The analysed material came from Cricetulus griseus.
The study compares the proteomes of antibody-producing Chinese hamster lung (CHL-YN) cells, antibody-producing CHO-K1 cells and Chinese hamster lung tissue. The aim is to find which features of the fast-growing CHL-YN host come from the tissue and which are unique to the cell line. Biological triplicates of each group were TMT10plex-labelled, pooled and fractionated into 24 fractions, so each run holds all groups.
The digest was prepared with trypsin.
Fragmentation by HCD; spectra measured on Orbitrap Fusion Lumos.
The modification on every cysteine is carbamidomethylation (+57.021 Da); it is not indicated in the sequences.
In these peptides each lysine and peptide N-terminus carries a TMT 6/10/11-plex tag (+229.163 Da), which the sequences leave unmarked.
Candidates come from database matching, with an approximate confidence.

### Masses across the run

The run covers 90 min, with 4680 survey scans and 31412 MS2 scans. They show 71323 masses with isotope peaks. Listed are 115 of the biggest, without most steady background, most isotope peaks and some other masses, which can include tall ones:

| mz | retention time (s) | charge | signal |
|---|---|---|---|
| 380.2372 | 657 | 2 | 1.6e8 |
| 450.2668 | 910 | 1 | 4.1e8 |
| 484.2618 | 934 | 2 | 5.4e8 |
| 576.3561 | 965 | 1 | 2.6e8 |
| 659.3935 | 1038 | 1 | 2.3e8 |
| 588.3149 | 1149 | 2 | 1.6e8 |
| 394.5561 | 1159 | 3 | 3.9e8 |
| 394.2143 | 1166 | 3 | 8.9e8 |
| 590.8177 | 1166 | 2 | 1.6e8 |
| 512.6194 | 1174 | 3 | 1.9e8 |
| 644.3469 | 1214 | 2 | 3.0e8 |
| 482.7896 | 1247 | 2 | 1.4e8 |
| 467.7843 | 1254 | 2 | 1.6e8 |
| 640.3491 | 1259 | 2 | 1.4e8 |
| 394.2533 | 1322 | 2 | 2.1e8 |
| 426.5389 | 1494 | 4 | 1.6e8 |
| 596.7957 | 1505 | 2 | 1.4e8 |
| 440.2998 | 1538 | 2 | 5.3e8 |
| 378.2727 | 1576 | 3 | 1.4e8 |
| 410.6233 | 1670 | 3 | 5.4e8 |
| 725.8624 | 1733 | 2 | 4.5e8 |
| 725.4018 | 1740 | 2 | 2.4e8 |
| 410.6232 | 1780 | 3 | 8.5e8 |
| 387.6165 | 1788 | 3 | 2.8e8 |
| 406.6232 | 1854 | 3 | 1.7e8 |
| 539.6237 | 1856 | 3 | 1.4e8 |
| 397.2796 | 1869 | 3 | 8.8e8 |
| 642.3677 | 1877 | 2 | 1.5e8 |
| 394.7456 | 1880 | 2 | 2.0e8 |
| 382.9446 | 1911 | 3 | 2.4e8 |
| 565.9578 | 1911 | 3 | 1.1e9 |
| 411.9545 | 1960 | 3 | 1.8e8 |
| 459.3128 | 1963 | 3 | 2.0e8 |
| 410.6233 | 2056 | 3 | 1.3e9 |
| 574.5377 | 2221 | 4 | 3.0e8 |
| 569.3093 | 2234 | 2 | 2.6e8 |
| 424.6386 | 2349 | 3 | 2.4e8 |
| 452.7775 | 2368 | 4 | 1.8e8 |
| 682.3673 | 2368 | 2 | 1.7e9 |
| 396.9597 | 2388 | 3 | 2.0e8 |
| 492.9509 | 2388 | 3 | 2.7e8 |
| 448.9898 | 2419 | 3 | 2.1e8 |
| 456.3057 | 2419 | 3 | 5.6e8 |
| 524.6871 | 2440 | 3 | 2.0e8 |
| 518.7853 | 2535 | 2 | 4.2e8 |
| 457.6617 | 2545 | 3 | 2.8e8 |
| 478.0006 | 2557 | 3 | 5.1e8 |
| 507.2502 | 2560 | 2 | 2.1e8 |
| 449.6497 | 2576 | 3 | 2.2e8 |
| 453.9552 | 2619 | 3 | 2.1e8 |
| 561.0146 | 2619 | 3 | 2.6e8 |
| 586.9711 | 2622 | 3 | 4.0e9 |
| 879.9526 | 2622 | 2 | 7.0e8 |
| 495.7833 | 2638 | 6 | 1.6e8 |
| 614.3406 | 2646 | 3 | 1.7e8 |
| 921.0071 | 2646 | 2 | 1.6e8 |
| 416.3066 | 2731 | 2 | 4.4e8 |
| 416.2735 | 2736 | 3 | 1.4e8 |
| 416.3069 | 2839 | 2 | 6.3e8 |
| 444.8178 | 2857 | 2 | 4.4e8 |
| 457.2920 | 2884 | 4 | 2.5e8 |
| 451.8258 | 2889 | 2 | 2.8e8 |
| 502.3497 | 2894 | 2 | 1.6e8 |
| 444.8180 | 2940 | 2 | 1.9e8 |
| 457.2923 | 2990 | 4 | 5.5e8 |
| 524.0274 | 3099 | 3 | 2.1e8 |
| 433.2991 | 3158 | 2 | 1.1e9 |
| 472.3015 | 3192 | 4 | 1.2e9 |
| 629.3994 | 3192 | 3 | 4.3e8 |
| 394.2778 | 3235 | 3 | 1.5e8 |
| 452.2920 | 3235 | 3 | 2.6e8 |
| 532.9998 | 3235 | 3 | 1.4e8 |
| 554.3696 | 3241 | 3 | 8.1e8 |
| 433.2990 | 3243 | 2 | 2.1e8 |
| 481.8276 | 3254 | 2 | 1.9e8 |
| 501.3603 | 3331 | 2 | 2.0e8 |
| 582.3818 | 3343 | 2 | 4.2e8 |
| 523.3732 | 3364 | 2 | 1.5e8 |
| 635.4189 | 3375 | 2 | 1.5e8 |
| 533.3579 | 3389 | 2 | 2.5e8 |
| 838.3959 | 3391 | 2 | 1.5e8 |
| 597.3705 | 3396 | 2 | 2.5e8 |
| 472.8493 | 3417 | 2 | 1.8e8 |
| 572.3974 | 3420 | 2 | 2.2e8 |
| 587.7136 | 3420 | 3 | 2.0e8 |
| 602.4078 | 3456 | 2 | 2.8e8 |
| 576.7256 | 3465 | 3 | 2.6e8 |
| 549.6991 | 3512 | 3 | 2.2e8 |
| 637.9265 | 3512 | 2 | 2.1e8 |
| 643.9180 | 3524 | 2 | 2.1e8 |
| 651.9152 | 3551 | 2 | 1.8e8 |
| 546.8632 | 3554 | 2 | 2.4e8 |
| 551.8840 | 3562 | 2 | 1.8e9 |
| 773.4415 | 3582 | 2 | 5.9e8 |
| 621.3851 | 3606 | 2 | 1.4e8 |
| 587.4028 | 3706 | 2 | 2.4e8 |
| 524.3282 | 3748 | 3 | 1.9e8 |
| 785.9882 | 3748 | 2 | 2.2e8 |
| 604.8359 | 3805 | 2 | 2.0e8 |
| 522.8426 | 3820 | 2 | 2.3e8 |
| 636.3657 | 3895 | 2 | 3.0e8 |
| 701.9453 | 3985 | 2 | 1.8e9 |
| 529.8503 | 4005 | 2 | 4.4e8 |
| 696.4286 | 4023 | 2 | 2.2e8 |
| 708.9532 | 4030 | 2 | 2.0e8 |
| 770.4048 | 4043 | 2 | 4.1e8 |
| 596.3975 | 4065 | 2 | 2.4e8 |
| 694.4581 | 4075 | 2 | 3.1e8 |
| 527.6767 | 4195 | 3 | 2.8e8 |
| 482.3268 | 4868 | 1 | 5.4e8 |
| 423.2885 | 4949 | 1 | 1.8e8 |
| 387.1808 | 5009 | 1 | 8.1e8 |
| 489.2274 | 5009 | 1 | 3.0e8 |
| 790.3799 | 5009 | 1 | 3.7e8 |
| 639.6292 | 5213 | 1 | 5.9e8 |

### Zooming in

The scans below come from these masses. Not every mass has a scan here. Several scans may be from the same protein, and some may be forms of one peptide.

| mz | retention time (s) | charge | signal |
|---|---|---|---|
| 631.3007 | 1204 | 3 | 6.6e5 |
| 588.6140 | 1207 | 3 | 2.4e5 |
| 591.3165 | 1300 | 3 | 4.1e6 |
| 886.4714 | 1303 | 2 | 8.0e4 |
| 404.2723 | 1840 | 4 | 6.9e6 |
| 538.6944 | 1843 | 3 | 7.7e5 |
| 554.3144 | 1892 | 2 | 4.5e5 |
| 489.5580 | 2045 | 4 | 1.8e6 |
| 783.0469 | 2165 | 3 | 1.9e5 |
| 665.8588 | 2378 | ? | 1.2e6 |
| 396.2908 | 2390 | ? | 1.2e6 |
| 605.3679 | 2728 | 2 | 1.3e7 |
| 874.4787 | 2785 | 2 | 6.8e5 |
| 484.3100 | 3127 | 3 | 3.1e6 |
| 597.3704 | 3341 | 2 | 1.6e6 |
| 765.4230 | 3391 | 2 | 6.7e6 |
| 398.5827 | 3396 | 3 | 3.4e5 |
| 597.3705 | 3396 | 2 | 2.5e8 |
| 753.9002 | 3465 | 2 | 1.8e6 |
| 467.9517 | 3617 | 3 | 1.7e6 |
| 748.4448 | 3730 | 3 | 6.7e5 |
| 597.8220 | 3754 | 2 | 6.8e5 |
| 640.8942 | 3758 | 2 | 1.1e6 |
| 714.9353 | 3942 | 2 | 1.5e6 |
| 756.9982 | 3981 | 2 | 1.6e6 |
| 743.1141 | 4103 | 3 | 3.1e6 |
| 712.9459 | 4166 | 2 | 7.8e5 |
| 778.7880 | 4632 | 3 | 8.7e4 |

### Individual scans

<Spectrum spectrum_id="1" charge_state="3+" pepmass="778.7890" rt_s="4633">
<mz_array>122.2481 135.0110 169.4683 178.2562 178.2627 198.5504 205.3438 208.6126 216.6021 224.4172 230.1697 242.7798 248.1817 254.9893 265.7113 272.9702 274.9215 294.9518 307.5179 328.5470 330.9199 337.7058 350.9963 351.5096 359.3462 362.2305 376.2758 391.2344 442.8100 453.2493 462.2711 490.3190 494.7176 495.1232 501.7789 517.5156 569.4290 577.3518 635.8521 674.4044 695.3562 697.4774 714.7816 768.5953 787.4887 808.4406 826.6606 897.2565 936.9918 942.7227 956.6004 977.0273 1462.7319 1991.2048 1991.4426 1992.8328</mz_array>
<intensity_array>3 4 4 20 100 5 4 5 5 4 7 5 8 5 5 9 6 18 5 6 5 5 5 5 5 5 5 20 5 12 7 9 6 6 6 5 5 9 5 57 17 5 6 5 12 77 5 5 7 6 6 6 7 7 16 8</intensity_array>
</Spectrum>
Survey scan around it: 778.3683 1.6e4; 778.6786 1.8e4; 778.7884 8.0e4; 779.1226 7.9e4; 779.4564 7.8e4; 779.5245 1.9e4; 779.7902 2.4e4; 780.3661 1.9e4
Leading candidate: YSSQLPPLTAFILPSGGK [good, 90%]
Explained peaks: 230.1697 cleaved tag | 337.7058 y5 2+ | 376.2758 y1 | 490.3190 y3 | 577.3518 y4 | 674.4044 y5 | 695.3562 b4 | 787.4887 y6 | 808.4406 b5

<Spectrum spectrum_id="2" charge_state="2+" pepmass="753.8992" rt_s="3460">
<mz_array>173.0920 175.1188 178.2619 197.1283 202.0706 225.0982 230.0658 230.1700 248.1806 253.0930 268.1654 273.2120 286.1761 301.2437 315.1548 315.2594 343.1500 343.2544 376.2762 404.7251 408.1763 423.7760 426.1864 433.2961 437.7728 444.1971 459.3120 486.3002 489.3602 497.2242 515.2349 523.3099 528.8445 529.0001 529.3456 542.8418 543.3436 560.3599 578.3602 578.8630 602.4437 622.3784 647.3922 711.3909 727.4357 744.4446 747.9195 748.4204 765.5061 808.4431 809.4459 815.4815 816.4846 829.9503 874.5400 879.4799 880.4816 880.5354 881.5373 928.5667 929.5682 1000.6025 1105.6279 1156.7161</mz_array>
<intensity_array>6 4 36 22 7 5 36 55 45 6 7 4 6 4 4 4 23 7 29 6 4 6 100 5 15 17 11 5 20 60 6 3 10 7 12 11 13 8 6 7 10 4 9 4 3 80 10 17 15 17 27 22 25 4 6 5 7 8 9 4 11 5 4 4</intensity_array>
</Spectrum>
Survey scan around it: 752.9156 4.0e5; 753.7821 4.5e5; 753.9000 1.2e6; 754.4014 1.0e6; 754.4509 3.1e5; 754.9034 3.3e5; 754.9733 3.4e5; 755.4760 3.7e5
Leading candidate: no reliable match

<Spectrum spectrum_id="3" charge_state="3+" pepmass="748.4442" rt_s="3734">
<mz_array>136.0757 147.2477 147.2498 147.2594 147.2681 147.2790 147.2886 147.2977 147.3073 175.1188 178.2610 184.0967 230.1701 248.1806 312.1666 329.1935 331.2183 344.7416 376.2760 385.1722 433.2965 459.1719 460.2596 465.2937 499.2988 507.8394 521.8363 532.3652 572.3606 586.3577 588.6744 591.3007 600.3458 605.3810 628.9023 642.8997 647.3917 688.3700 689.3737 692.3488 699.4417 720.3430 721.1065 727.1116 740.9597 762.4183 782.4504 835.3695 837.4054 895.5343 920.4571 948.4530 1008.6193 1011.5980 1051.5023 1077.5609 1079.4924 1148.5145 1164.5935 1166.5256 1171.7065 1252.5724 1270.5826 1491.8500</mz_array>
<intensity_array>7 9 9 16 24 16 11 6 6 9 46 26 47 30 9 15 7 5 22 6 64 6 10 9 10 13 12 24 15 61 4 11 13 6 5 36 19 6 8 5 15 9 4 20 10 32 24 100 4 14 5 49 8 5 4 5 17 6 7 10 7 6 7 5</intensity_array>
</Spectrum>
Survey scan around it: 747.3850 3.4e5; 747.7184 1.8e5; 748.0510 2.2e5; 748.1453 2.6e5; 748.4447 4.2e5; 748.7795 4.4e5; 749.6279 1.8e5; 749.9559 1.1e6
Leading candidate: KTPSGLELLM(ox)VTAVPGR [firm, 99%]
Explained peaks: 175.1188 y1 | 230.1701 cleaved tag | 312.1666 y3-NH3 | 329.1935 y3 | 344.7416 b2 2+ | 465.2937 b5 2+ | 499.2988 y5 | 521.8363 b6 2+ | 586.3577 b7 2+ | 600.3458 y6 | 642.8997 b8 2+ | 699.4417 b9 2+ | 727.1116 parent-CH4SO 3+ | 782.4504 y8-CH4SO | 895.5343 y9-CH4SO | 1008.6193 y10-CH4SO | 1171.7065 b7 | 1491.8500 y15-CH4SO

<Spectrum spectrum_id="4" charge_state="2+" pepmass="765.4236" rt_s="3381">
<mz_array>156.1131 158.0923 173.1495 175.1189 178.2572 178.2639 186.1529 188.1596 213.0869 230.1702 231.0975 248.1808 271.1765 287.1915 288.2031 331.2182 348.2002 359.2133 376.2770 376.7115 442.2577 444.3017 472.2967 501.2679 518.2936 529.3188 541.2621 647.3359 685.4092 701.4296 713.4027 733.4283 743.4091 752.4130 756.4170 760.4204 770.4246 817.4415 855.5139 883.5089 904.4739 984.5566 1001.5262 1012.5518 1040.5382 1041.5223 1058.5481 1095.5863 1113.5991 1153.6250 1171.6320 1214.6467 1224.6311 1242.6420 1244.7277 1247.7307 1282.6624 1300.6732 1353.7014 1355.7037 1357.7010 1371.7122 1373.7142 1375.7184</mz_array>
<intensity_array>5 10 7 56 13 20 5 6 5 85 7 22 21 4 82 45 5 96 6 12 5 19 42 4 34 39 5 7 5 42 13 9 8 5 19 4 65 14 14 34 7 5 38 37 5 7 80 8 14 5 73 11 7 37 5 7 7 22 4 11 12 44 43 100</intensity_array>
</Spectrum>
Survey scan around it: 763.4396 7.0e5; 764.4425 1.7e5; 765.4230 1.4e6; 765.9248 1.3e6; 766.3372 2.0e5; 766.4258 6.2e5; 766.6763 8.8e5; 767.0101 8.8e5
Leading candidate: ELGPSGIETELR [firm, 99%]
Explained peaks: 158.0923 y1-NH3 | 175.1189 y1 | 213.0869 int ET-H2O | 230.1702 cleaved tag | 231.0975 int ET | 271.1765 y2-NH3 | 288.2031 y2 | 331.2182 a1 | 359.2133 b1 | 444.3017 a2 | 472.2967 b2 | 501.2679 y9 2+ | 518.2936 y4 | 529.3188 b3 | 647.3359 y5 | 685.4092 a5 | 713.4027 b5 | 752.4130 b6-H2O | 756.4170 parent-H2O 2+ | 760.4204 y6 | 770.4246 b6 | 817.4415 y7 | 855.5139 a7 | 883.5089 b7 | 904.4739 y8 | 984.5566 a8 | 1001.5262 y9 | 1012.5518 b8 | 1040.5382 y10-H2O | 1041.5223 y10-NH3 | 1058.5481 y10 | 1095.5863 b9-H2O | 1113.5991 b9 | 1153.6250 y11-H2O | 1171.6320 y11 | 1214.6467 a10 | 1224.6311 b10-H2O | 1242.6420 b10

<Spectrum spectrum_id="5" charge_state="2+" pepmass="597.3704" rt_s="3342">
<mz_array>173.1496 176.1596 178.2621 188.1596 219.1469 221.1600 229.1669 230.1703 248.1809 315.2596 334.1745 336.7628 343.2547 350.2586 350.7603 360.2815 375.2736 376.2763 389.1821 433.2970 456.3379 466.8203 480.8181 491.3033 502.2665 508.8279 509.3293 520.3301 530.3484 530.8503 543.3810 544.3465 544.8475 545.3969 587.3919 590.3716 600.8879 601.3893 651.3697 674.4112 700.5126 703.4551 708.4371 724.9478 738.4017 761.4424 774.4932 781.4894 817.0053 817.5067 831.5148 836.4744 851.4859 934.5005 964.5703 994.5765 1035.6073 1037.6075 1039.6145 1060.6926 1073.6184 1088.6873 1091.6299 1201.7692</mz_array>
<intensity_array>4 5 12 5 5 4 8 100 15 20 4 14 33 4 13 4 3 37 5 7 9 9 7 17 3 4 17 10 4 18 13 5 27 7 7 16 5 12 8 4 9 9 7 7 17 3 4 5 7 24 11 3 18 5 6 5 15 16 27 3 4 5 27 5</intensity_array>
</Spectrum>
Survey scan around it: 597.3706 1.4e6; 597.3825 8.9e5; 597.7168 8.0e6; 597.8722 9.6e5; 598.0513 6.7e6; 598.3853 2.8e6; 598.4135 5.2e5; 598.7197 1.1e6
Leading candidate: LLSMSGK [firm, 99%]
Explained peaks: 230.1703 cleaved tag | 315.2596 a1 | 343.2547 b1 | 376.2763 y1 | 433.2970 y2 | 456.3379 b2 | 520.3301 y3 | 651.3697 y4 | 674.4112 b4 | 738.4017 y5 | 761.4424 b5 | 851.4859 y6
Likely interfering peptide: LKPYGALVDK [z=3] - 491.3033 y2 | 590.3716 y3 | 700.5126 b2 | 703.4551 y4 | 774.4932 y5 | 831.5148 y6 | 994.5765 y7 | 1088.6873 b6 | 1091.6299 y8 | 1201.7692 b7

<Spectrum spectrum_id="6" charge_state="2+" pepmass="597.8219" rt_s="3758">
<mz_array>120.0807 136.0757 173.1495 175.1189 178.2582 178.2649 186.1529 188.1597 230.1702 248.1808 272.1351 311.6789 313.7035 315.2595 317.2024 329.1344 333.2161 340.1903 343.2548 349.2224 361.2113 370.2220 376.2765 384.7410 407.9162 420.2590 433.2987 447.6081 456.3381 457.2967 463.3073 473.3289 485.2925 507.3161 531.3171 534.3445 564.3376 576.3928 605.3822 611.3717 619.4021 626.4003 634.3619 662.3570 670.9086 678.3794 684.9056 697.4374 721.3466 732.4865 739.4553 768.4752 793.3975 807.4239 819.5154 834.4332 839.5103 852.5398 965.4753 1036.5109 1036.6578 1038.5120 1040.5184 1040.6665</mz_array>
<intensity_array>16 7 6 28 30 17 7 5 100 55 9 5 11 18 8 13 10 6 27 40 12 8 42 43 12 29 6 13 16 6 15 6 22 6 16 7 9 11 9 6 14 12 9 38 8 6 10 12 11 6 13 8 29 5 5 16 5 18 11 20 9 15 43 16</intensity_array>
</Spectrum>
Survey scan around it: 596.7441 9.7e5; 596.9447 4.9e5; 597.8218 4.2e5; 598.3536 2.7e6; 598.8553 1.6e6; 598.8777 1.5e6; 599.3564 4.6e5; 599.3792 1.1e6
Leading candidate: MIGMMLNR [firm, 99%]
Explained peaks: 175.1189 y1 | 230.1702 cleaved tag | 272.1351 y2-NH3 | 333.2161 a1 | 361.2113 b1 | 531.3171 b3 | 634.3619 a4 | 662.3570 b4 | 721.3466 y6 | 793.3975 b5 | 834.4332 y7

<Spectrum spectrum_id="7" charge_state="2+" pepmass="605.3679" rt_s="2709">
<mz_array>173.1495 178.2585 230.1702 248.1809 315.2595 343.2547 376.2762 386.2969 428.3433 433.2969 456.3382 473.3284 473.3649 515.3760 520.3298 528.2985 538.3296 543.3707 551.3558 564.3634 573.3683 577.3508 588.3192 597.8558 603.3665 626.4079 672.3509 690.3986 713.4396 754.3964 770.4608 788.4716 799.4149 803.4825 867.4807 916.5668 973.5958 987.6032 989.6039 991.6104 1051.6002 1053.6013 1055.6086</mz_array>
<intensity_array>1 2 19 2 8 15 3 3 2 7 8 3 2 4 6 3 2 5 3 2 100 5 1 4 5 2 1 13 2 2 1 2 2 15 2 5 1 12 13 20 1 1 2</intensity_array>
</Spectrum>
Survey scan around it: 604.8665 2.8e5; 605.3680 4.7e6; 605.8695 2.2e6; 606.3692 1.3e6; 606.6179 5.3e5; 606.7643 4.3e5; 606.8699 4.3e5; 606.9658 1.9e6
Relative to scan 5, the neutral mass is about 15.99 Da heavier. Shared peaks include that scan's b1, b2, y1, y2 and y3. Shifted by that mass: that scan's y5 to 754.3964, y6 to 867.4807.
Leading candidate: LLSM(ox)SGK [firm, 99%]
Explained peaks: 230.1702 cleaved tag | 315.2595 a1 | 343.2547 b1 | 376.2762 y1 | 428.3433 a2 | 433.2969 y2 | 456.3382 b2 | 515.3760 a3 | 520.3298 y3 | 543.3707 b3 | 573.3683 parent-CH4SO 2+ | 603.3665 y4-CH4SO | 626.4079 b4-CH4SO | 690.3986 y5-CH4SO | 713.4396 b5-CH4SO | 754.3964 y5 | 770.4608 b6-CH4SO | 803.4825 y6-CH4SO | 867.4807 y6

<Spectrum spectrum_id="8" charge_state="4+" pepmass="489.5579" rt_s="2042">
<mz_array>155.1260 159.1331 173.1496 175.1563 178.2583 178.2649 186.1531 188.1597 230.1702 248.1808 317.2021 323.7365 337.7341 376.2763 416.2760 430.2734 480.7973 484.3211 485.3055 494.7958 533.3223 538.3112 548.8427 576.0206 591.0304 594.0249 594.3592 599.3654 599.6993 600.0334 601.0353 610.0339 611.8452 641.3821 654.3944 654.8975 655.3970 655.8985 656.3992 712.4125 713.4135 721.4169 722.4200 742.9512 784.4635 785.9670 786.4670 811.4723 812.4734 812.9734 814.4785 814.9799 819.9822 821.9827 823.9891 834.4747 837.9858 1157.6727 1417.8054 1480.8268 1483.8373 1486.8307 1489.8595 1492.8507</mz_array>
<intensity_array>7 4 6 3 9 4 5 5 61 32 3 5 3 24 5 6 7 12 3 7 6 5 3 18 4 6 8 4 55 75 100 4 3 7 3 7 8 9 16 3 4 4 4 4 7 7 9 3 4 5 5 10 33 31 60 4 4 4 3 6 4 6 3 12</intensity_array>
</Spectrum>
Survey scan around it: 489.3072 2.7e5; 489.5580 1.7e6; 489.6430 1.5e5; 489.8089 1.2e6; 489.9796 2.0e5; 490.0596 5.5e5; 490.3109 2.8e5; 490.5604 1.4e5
Leading candidate: SKGQESFKK [good, 90%]
Explained peaks: 230.1702 cleaved tag | 317.2021 b1 | 337.7341 b2 2+ | 376.2763 y1 | 430.2734 b4 2+ | 484.3211 y4 2+ | 485.3055 parent-NH3 4+ | 494.7958 b5 2+ | 538.3112 b6 2+ | 548.8427 y5 2+ | 611.8452 b7 2+ | 641.3821 y7 2+

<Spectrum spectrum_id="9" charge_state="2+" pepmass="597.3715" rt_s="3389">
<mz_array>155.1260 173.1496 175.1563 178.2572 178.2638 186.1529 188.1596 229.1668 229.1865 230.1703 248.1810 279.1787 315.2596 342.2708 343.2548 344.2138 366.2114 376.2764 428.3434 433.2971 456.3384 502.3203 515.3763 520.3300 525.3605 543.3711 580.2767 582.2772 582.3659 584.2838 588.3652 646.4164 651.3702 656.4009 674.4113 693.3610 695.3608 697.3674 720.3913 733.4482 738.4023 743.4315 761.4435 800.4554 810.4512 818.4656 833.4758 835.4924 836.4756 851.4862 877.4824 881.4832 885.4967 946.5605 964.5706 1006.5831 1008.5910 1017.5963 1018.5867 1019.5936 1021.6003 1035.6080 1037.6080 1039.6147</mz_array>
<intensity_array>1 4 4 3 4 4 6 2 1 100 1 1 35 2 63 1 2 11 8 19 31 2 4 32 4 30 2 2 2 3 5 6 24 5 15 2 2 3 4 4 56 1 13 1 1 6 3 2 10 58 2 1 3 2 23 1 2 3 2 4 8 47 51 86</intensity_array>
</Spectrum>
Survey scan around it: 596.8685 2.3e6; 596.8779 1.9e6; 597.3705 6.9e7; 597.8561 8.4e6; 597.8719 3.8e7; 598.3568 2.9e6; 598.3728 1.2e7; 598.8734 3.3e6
The same precursor as scan 5. Recurring here: scan 5's b4, b5, y1, y2, y3, y4, y5 and y6.
Leading candidate: LLSMSGK [firm, 99%]
Explained peaks: 230.1703 cleaved tag | 315.2596 a1 | 343.2548 b1 | 376.2764 y1 | 428.3434 a2 | 433.2971 y2 | 456.3384 b2 | 502.3203 y3-H2O | 515.3763 a3 | 520.3300 y3 | 525.3605 b3-H2O | 543.3711 b3 | 588.3652 parent-H2O 2+ | 646.4164 a4 | 651.3702 y4 | 656.4009 b4-H2O | 674.4113 b4 | 720.3913 y5-H2O | 733.4482 a5 | 738.4023 y5 | 743.4315 b5-H2O | 761.4435 b5 | 800.4554 b6-H2O | 818.4656 b6 | 833.4758 y6-H2O | 851.4862 y6

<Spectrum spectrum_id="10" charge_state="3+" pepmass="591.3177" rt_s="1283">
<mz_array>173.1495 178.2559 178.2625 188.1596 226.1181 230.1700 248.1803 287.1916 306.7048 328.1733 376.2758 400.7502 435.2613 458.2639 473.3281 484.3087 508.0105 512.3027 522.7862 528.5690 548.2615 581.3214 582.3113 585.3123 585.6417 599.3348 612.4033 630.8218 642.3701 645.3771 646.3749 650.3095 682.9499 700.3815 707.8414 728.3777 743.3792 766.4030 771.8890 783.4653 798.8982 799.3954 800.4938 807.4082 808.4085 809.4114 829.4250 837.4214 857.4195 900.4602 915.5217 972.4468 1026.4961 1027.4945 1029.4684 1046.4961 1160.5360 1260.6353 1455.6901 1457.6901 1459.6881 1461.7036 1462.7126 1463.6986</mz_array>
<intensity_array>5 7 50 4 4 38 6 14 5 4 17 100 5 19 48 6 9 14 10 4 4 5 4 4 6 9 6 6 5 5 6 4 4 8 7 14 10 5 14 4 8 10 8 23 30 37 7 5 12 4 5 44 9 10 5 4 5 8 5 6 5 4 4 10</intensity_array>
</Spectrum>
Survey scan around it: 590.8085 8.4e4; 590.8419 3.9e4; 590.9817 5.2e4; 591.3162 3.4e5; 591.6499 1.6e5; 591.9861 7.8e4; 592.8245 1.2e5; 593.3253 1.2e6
Leading candidate: GPQSEEDGNRPK [firm, 99%]
Explained peaks: 226.1181 int PQ | 230.1700 cleaved tag | 287.1916 b1 | 306.7048 y3-NH3 2+ | 328.1733 int GNR | 376.2758 y1 | 400.7502 y5 2+ | 458.2639 y6 2+ | 473.3281 y2 | 484.3087 a3 | 512.3027 b3 | 522.7862 y7 2+ | 581.3214 b4-H2O | 582.3113 b4-NH3 | 585.3123 parent-H2O 3+ | 585.6417 parent-NH3 3+ | 599.3348 b4 | 612.4033 y3-NH3 | 630.8218 y9 2+ | 650.3095 b10 2+ | 700.3815 a5 | 728.3777 b5 | 743.3792 y11 2+ | 783.4653 y5-NH3 | 800.4938 y5 | 829.4250 a6 | 857.4195 b6 | 915.5217 y6 | 972.4468 b7 | 1029.4684 b8 | 1260.6353 y9

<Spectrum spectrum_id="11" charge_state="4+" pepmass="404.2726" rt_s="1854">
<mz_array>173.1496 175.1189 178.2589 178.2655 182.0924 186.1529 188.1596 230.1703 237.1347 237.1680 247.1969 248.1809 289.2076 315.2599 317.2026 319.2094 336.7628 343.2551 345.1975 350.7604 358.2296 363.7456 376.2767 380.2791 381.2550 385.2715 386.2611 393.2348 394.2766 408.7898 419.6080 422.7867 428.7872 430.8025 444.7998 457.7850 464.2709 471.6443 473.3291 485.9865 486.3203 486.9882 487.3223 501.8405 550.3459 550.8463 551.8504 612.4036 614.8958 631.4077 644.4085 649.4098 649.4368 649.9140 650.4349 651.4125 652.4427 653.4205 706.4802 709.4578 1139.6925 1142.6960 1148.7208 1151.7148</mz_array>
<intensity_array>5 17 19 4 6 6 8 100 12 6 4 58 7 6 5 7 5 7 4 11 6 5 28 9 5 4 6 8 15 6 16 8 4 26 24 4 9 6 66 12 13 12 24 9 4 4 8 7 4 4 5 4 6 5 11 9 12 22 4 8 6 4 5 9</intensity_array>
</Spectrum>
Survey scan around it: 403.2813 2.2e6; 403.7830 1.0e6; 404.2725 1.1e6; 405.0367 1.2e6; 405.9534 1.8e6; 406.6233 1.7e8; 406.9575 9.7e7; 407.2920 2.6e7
Leading candidate: LKSTPRPK [firm, 99%]
Explained peaks: 230.1703 cleaved tag | 237.1680 y2 2+ | 315.2599 a1 | 343.2551 b1 | 350.7604 b2 2+ | 363.7456 y4 2+ | 376.2767 y1 | 381.2550 b6 3+ | 385.2715 b3-H2O 2+ | 394.2766 b3 2+ | 444.7998 b4 2+ | 457.7850 y6 2+ | 473.3291 y2 | 612.4036 y3-NH3 | 709.4578 y4-NH3

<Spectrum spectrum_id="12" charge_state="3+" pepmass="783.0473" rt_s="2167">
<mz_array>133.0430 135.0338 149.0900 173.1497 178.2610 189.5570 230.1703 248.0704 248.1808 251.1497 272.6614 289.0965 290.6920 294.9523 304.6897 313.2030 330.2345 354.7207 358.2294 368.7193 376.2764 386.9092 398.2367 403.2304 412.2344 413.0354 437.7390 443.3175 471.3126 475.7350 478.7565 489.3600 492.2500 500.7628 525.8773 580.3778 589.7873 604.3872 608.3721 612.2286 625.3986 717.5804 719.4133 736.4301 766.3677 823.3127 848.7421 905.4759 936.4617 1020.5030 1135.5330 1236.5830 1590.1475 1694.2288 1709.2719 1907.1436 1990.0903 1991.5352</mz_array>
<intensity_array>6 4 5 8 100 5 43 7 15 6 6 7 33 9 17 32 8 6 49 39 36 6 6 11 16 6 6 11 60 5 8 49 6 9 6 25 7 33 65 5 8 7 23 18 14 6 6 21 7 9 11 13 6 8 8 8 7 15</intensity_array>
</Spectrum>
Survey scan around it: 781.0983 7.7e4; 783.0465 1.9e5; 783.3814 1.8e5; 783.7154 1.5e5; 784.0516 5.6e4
Leading candidate: QLHQSCQTDDGEDDLK [firm, 99%]
Explained peaks: 133.0430 immonium C(cam) | 230.1703 cleaved tag | 248.0704 int SC | 251.1497 int LH | 289.0965 int CQ | 304.6897 b3 2+ | 330.2345 a1 | 358.2294 b1 | 368.7193 b4 2+ | 376.2764 y1 | 403.2304 b5-H2O 2+ | 412.2344 b5 2+ | 443.3175 a2 | 471.3126 b2 | 489.3600 y2 | 492.2500 b6 2+ | 580.3778 a3 | 604.3872 y3 | 608.3721 b3 | 719.4133 y4 | 736.4301 b4 | 905.4759 y6 | 1020.5030 y7 | 1135.5330 y8 | 1236.5830 y9

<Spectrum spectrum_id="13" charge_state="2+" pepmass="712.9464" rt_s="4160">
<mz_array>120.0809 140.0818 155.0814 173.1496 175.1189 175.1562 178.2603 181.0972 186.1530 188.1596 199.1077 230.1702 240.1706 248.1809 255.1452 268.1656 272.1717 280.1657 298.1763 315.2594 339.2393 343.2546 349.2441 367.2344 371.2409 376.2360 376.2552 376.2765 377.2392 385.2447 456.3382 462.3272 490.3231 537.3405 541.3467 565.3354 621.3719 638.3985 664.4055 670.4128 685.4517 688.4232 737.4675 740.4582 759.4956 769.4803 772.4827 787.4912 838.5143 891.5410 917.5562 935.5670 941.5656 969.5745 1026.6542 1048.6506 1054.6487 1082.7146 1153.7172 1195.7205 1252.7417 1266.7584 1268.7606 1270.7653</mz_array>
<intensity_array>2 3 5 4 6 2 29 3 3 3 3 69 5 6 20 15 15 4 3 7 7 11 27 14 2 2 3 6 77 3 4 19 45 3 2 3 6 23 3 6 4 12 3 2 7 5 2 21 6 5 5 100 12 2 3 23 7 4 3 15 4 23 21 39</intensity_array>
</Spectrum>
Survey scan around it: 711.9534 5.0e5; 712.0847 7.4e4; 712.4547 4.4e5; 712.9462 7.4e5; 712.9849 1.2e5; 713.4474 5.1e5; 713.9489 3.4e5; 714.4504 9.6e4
Leading candidate: FIPTVPGLVPR [firm, 99%]
Explained peaks: 120.0809 immonium F | 155.0814 int PG | 175.1189 y1 | 181.0972 int PT-H2O | 199.1077 int PT | 230.1702 cleaved tag | 255.1452 y2-NH3 | 268.1656 int PGL | 272.1717 y2 | 280.1657 int PTV-H2O | 298.1763 int PTV | 349.2441 a1 | 367.2344 int VPGL | 371.2409 y3 | 377.2392 b1 | 462.3272 a2 | 490.3231 b2 | 541.3467 y5 | 565.3354 int PTVPGL | 621.3719 y6-NH3 | 638.3985 y6 | 670.4128 b4-H2O | 688.4232 b4 | 737.4675 y7 | 759.4956 a5 | 769.4803 b5-H2O | 787.4912 b5 | 838.5143 y8 | 917.5562 y9-H2O | 935.5670 y9 | 941.5656 b7 | 1026.6542 a8 | 1048.6506 y10 | 1054.6487 b8 | 1153.7172 b9

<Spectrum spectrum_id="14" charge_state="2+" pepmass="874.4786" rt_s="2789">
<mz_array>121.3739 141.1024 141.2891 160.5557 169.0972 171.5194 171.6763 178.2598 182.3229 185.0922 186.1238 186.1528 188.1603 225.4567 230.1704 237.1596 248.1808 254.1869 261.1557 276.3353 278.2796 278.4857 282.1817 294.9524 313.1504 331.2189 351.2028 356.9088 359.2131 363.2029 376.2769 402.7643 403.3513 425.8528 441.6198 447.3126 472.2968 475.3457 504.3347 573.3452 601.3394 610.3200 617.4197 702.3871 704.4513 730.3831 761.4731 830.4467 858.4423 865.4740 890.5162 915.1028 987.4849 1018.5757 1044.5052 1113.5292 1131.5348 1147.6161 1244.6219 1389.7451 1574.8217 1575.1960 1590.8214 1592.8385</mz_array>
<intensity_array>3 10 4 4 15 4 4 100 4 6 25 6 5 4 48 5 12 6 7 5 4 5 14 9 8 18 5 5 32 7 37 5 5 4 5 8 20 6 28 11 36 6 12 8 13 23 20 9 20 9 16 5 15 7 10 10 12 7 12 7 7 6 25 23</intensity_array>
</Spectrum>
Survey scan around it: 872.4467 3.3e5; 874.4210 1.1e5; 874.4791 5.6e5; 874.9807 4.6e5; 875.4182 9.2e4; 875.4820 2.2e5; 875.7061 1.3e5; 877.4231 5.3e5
Leading candidate: ELEEQEGSLGAK [firm, 99%]
Explained peaks: 230.1704 cleaved tag | 331.2189 a1 | 359.2131 b1 | 376.2769 y1 | 447.3126 y2 | 472.2968 b2 | 504.3347 y3 | 573.3452 a3 | 601.3394 b3 | 617.4197 y4 | 702.3871 a4 | 704.4513 y5 | 730.3831 b4 | 761.4731 y6 | 830.4467 a5 | 858.4423 b5 | 865.4740 parent-H2O 2+ | 890.5162 y7 | 987.4849 b6 | 1018.5757 y8 | 1044.5052 b7 | 1113.5292 b8-H2O | 1131.5348 b8 | 1147.6161 y9 | 1244.6219 b9 | 1389.7451 y11

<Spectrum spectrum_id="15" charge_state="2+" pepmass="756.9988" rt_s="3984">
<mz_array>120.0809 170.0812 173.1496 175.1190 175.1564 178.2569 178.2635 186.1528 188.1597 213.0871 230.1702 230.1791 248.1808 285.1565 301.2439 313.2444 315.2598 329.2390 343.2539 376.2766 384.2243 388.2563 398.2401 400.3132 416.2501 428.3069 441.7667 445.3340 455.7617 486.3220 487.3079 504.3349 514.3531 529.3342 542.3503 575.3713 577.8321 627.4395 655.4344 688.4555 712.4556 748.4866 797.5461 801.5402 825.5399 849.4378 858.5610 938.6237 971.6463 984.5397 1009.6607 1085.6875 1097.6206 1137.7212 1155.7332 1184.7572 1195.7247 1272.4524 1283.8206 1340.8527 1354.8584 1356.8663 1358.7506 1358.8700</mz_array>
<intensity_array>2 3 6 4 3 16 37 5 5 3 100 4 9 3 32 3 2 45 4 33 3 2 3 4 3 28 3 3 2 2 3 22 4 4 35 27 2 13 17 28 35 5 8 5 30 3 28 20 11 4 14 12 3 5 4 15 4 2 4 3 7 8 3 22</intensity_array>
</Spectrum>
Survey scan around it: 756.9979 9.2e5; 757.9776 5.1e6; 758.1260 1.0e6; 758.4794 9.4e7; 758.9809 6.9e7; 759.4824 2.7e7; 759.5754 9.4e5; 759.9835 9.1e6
Leading candidate: VVNLGILAQK [firm, 99%]
Explained peaks: 230.1702 cleaved tag | 285.1565 int NLG | 301.2439 a1 | 329.2390 b1 | 376.2766 y1 | 384.2243 int VNLG | 398.2401 int NLGI | 400.3132 a2 | 428.3069 b2 | 486.3220 y7 2+ | 487.3079 y2-NH3 | 504.3349 y2 | 514.3531 a3 | 542.3503 b3 | 575.3713 y3 | 627.4395 a4 | 655.4344 b4 | 688.4555 y4 | 712.4556 b5 | 748.4866 parent-NH3 2+ | 797.5461 a6 | 801.5402 y5 | 825.5399 b6 | 858.5610 y6 | 938.6237 b7 | 971.6463 y7 | 1009.6607 b8 | 1085.6875 y8 | 1137.7212 b9 | 1184.7572 y9

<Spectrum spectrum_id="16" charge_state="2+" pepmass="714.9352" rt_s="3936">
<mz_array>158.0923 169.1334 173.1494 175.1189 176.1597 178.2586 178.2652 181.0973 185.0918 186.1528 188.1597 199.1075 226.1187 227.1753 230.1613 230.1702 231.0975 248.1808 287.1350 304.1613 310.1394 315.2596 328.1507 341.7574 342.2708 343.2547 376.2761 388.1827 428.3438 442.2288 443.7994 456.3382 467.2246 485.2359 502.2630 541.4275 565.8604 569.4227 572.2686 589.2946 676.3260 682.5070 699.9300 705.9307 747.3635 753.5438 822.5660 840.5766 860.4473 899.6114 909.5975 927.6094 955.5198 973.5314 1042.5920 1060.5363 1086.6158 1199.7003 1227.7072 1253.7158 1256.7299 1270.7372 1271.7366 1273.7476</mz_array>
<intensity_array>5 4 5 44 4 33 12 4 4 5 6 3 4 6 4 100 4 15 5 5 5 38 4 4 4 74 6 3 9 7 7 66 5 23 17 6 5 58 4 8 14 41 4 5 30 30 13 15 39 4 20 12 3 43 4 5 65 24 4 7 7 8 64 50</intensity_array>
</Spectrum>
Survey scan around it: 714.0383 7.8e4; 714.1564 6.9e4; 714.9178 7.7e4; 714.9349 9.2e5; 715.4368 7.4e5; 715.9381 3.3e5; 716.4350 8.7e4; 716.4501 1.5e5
Leading candidate: LLLLASSPTER [firm, 99%]
Explained peaks: 158.0923 y1-NH3 | 175.1189 y1 | 181.0973 int PT-H2O | 185.0918 int SP | 199.1075 int PT | 227.1753 int LL | 230.1702 cleaved tag | 231.0975 int TE | 287.1350 y2-NH3 | 304.1613 y2 | 310.1394 int PTE-H2O | 315.2596 a1 | 328.1507 int PTE | 343.2547 b1 | 388.1827 y3-NH3 | 428.3438 a2 | 456.3382 b2 | 485.2359 y4-NH3 | 502.2630 y4 | 541.4275 a3 | 569.4227 b3 | 572.2686 y5-NH3 | 589.2946 y5 | 676.3260 y6 | 682.5070 b4 | 705.9307 parent-H2O 2+ | 747.3635 y7 | 753.5438 b5 | 822.5660 b6-H2O | 840.5766 b6 | 860.4473 y8 | 899.6114 a7 | 909.5975 b7-H2O | 927.6094 b7 | 955.5198 y9-H2O | 973.5314 y9 | 1086.6158 y10

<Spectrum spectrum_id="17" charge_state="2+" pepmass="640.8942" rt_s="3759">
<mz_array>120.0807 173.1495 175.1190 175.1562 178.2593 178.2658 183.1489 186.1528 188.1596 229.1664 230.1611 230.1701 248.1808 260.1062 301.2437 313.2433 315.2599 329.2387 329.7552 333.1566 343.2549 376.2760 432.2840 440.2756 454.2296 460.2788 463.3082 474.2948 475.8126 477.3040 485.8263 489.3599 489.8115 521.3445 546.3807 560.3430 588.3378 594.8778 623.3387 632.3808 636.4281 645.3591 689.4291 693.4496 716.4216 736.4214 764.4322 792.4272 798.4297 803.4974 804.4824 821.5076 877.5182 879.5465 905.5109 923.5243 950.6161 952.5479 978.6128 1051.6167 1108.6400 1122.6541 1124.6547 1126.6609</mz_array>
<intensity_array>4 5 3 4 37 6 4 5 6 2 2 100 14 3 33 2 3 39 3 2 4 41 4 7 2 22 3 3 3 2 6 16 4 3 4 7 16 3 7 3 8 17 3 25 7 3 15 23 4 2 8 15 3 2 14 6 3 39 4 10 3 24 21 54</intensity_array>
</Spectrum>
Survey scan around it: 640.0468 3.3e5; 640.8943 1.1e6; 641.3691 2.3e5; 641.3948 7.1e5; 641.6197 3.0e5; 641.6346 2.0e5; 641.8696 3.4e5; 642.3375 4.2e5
Leading candidate: VMQGFLK [firm, 99%]
Explained peaks: 120.0807 immonium F | 230.1701 cleaved tag | 260.1062 int MQ | 301.2437 a1 | 329.2387 b1 | 333.1566 int QGF | 376.2760 y1 | 432.2840 a2 | 460.2788 b2 | 489.3599 y2 | 560.3430 a3 | 588.3378 b3 | 632.3808 parent-NH3 2+ | 636.4281 y3 | 645.3591 b4 | 693.4496 y4 | 764.4322 a5 | 792.4272 b5 | 804.4824 y5-NH3 | 821.5076 y5 | 877.5182 a6 | 905.5109 b6 | 952.5479 y6

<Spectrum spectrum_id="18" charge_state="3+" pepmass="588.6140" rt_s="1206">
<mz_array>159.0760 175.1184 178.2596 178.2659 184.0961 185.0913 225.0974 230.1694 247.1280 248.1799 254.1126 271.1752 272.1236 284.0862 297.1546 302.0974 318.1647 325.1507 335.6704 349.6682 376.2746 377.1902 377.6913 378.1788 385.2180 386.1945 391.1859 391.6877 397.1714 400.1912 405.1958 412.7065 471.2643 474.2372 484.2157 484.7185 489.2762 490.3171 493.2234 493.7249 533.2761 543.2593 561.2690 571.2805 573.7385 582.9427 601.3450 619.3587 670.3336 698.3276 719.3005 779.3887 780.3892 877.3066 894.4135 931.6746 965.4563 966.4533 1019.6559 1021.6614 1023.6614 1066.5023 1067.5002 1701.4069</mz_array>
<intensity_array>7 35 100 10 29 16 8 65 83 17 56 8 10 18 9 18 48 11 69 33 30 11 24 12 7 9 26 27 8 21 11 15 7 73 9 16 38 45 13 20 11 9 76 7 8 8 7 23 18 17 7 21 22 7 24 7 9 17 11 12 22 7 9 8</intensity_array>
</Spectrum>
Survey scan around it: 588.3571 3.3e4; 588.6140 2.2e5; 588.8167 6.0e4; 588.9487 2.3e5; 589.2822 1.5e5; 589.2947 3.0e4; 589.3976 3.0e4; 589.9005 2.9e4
Leading candidate: EDSHTADCENK [firm, 99%]
Explained peaks: 230.1694 cleaved tag | 349.6682 b4 2+ | 376.2746 y1 | 391.1859 b5-H2O 2+ | 400.1912 b5 2+ | 474.2372 b2 | 484.2157 b7-H2O 2+ | 490.3171 y2 | 493.2234 b7 2+ | 533.2761 a3 | 543.2593 b3-H2O | 561.2690 b3 | 601.3450 y3-H2O | 619.3587 y3 | 670.3336 a4 | 698.3276 b4 | 779.3887 y4 | 894.4135 y5 | 965.4563 y6 | 1066.5023 y7 | 1067.5002 y7 isotope

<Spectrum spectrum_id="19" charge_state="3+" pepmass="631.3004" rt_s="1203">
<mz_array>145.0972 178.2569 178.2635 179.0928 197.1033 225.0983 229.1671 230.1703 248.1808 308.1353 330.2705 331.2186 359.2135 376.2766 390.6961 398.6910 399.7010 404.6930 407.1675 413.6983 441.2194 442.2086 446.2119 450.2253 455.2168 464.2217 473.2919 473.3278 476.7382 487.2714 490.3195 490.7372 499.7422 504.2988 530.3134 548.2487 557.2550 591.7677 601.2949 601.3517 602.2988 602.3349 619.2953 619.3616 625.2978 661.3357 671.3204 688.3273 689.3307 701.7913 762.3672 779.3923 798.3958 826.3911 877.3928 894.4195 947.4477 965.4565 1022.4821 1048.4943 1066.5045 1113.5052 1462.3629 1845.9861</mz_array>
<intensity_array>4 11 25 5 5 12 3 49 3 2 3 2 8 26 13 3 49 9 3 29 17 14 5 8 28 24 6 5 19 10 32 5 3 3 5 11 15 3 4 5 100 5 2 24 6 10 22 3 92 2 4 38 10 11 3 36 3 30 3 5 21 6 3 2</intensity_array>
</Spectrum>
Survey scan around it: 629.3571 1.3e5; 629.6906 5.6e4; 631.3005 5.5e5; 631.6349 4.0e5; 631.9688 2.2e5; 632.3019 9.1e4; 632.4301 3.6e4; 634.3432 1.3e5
Leading candidate: EQDSHTADCENK [firm, 99%]
Explained peaks: 197.1033 int SH-CO | 225.0983 int SH | 230.1703 cleaved tag | 331.2186 a1 | 359.2135 b1 | 376.2766 y1 | 404.6930 b5-H2O 2+ | 413.6983 b5 2+ | 455.2168 b6-H2O 2+ | 464.2217 b6 2+ | 473.2919 y2-NH3 | 487.2714 b2 | 490.3195 y2 | 490.7372 b7-H2O 2+ | 499.7422 b7 2+ | 548.2487 b8-H2O 2+ | 557.2550 b8 2+ | 601.3517 y3-H2O | 602.2988 b3 | 602.3349 y3-NH3 | 619.3616 y3 | 625.2978 parent-H2O 3+ | 661.3357 a4 | 671.3204 b4-H2O | 689.3307 b4 | 701.7913 b10 2+ | 762.3672 y4-NH3 | 779.3923 y4 | 798.3958 a5 | 826.3911 b5 | 877.3928 y5-NH3 | 894.4195 y5 | 947.4477 y6-H2O | 965.4565 y6 | 1048.4943 y7-H2O | 1066.5045 y7 | 1113.5052 b8

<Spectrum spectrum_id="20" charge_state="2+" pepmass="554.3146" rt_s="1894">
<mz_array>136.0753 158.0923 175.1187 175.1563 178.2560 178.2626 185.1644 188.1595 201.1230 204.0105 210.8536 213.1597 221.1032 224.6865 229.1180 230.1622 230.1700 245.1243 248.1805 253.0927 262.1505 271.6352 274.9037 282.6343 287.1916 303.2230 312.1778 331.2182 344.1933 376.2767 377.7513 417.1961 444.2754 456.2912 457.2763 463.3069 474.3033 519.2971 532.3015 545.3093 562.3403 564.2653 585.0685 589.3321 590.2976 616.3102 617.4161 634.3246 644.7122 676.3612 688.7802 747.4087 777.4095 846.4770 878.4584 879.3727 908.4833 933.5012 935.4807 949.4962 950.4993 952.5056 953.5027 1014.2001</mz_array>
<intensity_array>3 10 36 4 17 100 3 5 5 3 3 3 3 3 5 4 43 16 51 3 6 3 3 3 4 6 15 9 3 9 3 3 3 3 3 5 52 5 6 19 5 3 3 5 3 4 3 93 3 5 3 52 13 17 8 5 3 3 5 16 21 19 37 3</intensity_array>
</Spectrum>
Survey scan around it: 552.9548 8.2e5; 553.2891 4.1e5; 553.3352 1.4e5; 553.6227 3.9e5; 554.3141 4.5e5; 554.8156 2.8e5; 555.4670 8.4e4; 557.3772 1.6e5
Leading candidate: TTSDLVSR [firm, 99%]
Explained peaks: 158.0923 y1-NH3 | 175.1187 y1 | 185.1644 int LV-CO | 201.1230 int DL-CO | 213.1597 int LV | 229.1180 int DL | 230.1700 cleaved tag | 245.1243 y2-NH3 | 262.1505 y2 | 303.2230 a1 | 331.2182 b1 | 344.1933 y3-NH3 | 417.1961 int TSDL | 456.2912 y4-H2O | 457.2763 y4-NH3 | 474.3033 y4 | 519.2971 b3 | 545.3093 parent-H2O 2+ | 589.3321 y5 | 616.3102 b4-H2O | 634.3246 b4 | 676.3612 y6 | 747.4087 b5 | 777.4095 y7 | 846.4770 b6 | 933.5012 b7

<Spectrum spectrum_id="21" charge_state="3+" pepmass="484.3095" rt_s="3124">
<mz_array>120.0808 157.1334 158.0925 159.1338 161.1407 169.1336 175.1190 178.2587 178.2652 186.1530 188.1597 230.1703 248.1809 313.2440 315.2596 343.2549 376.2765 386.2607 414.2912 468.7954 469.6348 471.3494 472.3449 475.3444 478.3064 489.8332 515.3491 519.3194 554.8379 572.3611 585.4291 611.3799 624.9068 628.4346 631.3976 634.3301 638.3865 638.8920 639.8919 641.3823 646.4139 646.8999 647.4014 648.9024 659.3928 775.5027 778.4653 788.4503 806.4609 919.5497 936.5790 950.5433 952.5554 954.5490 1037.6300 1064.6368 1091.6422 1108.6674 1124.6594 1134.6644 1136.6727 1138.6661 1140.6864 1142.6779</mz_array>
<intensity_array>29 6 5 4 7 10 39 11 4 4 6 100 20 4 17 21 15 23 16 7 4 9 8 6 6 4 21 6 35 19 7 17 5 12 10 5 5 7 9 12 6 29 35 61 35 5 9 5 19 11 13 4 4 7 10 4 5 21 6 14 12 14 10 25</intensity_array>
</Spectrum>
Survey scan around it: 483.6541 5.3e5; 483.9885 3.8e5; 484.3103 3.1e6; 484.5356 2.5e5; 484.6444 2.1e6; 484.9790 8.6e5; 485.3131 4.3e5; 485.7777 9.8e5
Leading candidate: IATGSFLKR [firm, 99%]
Explained peaks: 120.0808 immonium F | 158.0925 y1-NH3 | 175.1190 y1 | 230.1703 cleaved tag | 315.2596 a1 | 343.2549 b1 | 414.2912 b2 | 468.7954 y6 2+ | 471.3494 int LK | 478.3064 parent-H2O 3+ | 519.3194 y7 2+ | 554.8379 y8 2+ | 572.3611 b4 | 628.4346 y3-NH3 | 631.3976 a5 | 641.3823 b5-H2O | 659.3928 b5 | 775.5027 y4-NH3 | 778.4653 a6 | 788.4503 b6-H2O | 806.4609 b6 | 919.5497 b7 | 936.5790 y6 | 1037.6300 y7 | 1091.6422 y8-NH3 | 1108.6674 y8

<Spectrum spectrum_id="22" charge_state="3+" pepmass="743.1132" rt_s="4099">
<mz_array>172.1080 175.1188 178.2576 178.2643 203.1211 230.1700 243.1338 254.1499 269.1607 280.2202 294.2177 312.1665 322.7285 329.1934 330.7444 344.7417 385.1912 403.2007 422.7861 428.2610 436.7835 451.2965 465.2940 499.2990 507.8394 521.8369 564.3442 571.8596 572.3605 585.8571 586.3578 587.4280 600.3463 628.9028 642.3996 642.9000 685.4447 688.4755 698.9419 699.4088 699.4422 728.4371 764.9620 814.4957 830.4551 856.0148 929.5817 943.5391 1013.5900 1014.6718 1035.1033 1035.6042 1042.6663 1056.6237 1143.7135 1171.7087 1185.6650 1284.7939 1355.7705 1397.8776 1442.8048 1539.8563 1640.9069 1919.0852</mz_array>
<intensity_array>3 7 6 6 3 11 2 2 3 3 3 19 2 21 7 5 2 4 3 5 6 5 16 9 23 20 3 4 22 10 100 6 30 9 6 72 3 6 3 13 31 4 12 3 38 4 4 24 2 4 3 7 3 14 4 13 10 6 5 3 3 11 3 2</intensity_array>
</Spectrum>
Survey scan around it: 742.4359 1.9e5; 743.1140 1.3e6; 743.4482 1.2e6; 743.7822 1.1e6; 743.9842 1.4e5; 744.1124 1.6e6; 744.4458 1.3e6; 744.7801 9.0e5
Relative to scan 3, the neutral mass is about 15.99 Da lighter. Shared peaks include scan 3's b7, b7 2+, b8 2+, b9 2+, y1, y3, y5 and y6.
Leading candidate: KTPSGLELLMVTAVPGR [firm, 99%]
Explained peaks: 175.1188 y1 | 230.1700 cleaved tag | 243.1338 int LE | 254.1499 int VPG | 294.2177 b1 2+ | 312.1665 y3-NH3 | 329.1934 y3 | 344.7417 b2 2+ | 403.2007 int MVTA | 428.2610 y4 | 436.7835 b4 2+ | 465.2940 b5 2+ | 499.2990 y5 | 521.8369 b6 2+ | 586.3578 b7 2+ | 587.4280 b1 | 600.3463 y6 | 642.9000 b8 2+ | 688.4755 b2 | 699.4088 y7 | 699.4422 b9 2+ | 764.9620 b10 2+ | 814.4957 b11 2+ | 830.4551 y8 | 856.0148 b12-H2O 2+ | 929.5817 b5 | 943.5391 y9 | 1014.6718 a6 | 1042.6663 b6 | 1056.6237 y10 | 1143.7135 a7 | 1171.7087 b7 | 1185.6650 y11 | 1284.7939 b8 | 1355.7705 y13 | 1397.8776 b9 | 1442.8048 y14 | 1539.8563 y15 | 1640.9069 y16

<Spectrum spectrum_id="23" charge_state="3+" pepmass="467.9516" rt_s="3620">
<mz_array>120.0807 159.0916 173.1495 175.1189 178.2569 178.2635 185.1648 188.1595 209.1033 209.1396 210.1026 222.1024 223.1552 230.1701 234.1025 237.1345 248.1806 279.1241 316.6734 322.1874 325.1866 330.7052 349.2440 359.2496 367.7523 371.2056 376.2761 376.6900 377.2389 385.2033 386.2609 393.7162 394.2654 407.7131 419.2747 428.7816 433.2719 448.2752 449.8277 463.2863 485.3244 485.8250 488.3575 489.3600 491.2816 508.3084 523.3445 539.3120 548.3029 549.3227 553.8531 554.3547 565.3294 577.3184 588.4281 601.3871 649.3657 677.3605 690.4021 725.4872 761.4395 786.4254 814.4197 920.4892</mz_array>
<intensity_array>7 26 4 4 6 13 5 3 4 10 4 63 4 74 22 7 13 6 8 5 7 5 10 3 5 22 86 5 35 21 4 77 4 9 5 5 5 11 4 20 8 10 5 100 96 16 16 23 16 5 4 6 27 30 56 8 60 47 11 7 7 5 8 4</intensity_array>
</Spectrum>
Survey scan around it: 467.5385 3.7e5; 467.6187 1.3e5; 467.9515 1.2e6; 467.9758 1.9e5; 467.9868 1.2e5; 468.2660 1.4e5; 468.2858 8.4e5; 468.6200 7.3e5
Leading candidate: FNWHVIK [firm, 99%]
Explained peaks: 120.0807 immonium F | 159.0916 immonium W | 209.1396 int HV-CO | 230.1701 cleaved tag | 237.1345 int HV | 349.2440 a1 | 359.2496 y1-NH3 | 376.2761 y1 | 377.2389 b1 | 407.7131 b4 2+ | 463.2863 a2 | 489.3600 y2 | 491.2816 b2 | 588.4281 y3 | 649.3657 a3 | 677.3605 b3 | 725.4872 y4 | 786.4254 a4 | 814.4197 b4

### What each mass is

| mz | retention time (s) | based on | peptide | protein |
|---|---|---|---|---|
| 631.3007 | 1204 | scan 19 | EQDSHTADCENK | Arhgap29 |
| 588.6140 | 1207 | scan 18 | EDSHTADCENK | Arhgap29 (or a close relative) |
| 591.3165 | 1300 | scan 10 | GPQSEEDGNRPK | Mmab |
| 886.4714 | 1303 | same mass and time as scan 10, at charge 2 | GPQSEEDGNRPK | Mmab |
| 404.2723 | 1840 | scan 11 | LKSTPRPK | Rpl10a |
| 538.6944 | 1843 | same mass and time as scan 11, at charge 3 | LKSTPRPK | Rpl10a |
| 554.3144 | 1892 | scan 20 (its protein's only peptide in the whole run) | TTSDLVSR | Bmt2 (rests on one peptide) |
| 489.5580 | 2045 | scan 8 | SKGQESFKK | Nucleophosmin (A0A8C2LDB4) |
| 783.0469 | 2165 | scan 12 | QLHQSCQTDDGEDDLK | COP9 signalosome complex subunit 2 (A0A061HZ28) |
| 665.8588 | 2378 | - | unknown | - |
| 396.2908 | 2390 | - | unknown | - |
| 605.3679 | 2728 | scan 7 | LLSM(ox)SGK | Nucleophosmin (A0A8C2LDB4) |
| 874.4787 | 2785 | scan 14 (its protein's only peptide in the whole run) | ELEEQEGSLGAK | GTPase IMAP family member 5 (G3HB78) (rests on one peptide) |
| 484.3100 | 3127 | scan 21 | IATGSFLKR | Paics |
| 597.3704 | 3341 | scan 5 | LLSMSGK | Nucleophosmin (A0A8C2LDB4) |
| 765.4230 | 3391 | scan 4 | ELGPSGIETELR | Wdr36 |
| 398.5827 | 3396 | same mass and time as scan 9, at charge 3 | LLSMSGK | Nucleophosmin (A0A8C2LDB4) |
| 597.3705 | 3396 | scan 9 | LLSMSGK | Nucleophosmin (A0A8C2LDB4) |
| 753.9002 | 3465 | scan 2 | unknown | - |
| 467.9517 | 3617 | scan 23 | FNWHVIK | Gsr |
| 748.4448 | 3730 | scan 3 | KTPSGLELLM(ox)VTAVPGR | Gsr |
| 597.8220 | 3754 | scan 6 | MIGMMLNR | Wdr36 |
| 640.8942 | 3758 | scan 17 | VMQGFLK | Wdr36 |
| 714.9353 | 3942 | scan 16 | LLLLASSPTER | Arhgap29 |
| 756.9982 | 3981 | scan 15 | VVNLGILAQK | Wdr36 |
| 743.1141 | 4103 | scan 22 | KTPSGLELLMVTAVPGR | Gsr |
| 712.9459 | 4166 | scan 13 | FIPTVPGLVPR | Wdr36 |
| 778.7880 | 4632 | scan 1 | YSSQLPPLTAFILPSGGK | Mmab |

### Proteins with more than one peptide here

- Scans 1 and 10: 2 peptides of Corrinoid adenosyltransferase MMAB (Mmab, G3HI80). These scans cover residues 30-41 and 154-171 of its 237 residues.
- Scans 3, 22 and 23: 2 peptides of Glutathione reductase (Gsr, A0A3L7IJ87). These scans cover residues 114-120 and 276-292 of its 498 residues.
- Scans 4, 6, 13, 15 and 17: 5 peptides of WD repeat domain 36 (Wdr36, A0A8C2M152). These scans cover residues 759-769, 784-793, 818-829 and 841-855 of its 920 residues.
- Scans 5, 7, 8 and 9: 2 peptides of Nucleophosmin (LOC100761791, A0A8C2LDB4). These scans cover residues 135-141 and 220-228 of its 292 residues.
- Scans 16, 18 and 19: 3 peptides of Rho GTPase-activating protein 29 (Arhgap29, A0A8C2LFZ5). These scans cover residues 939-950 and 1034-1044 of its 1276 residues. 1 of the peptides could also come from a close relative.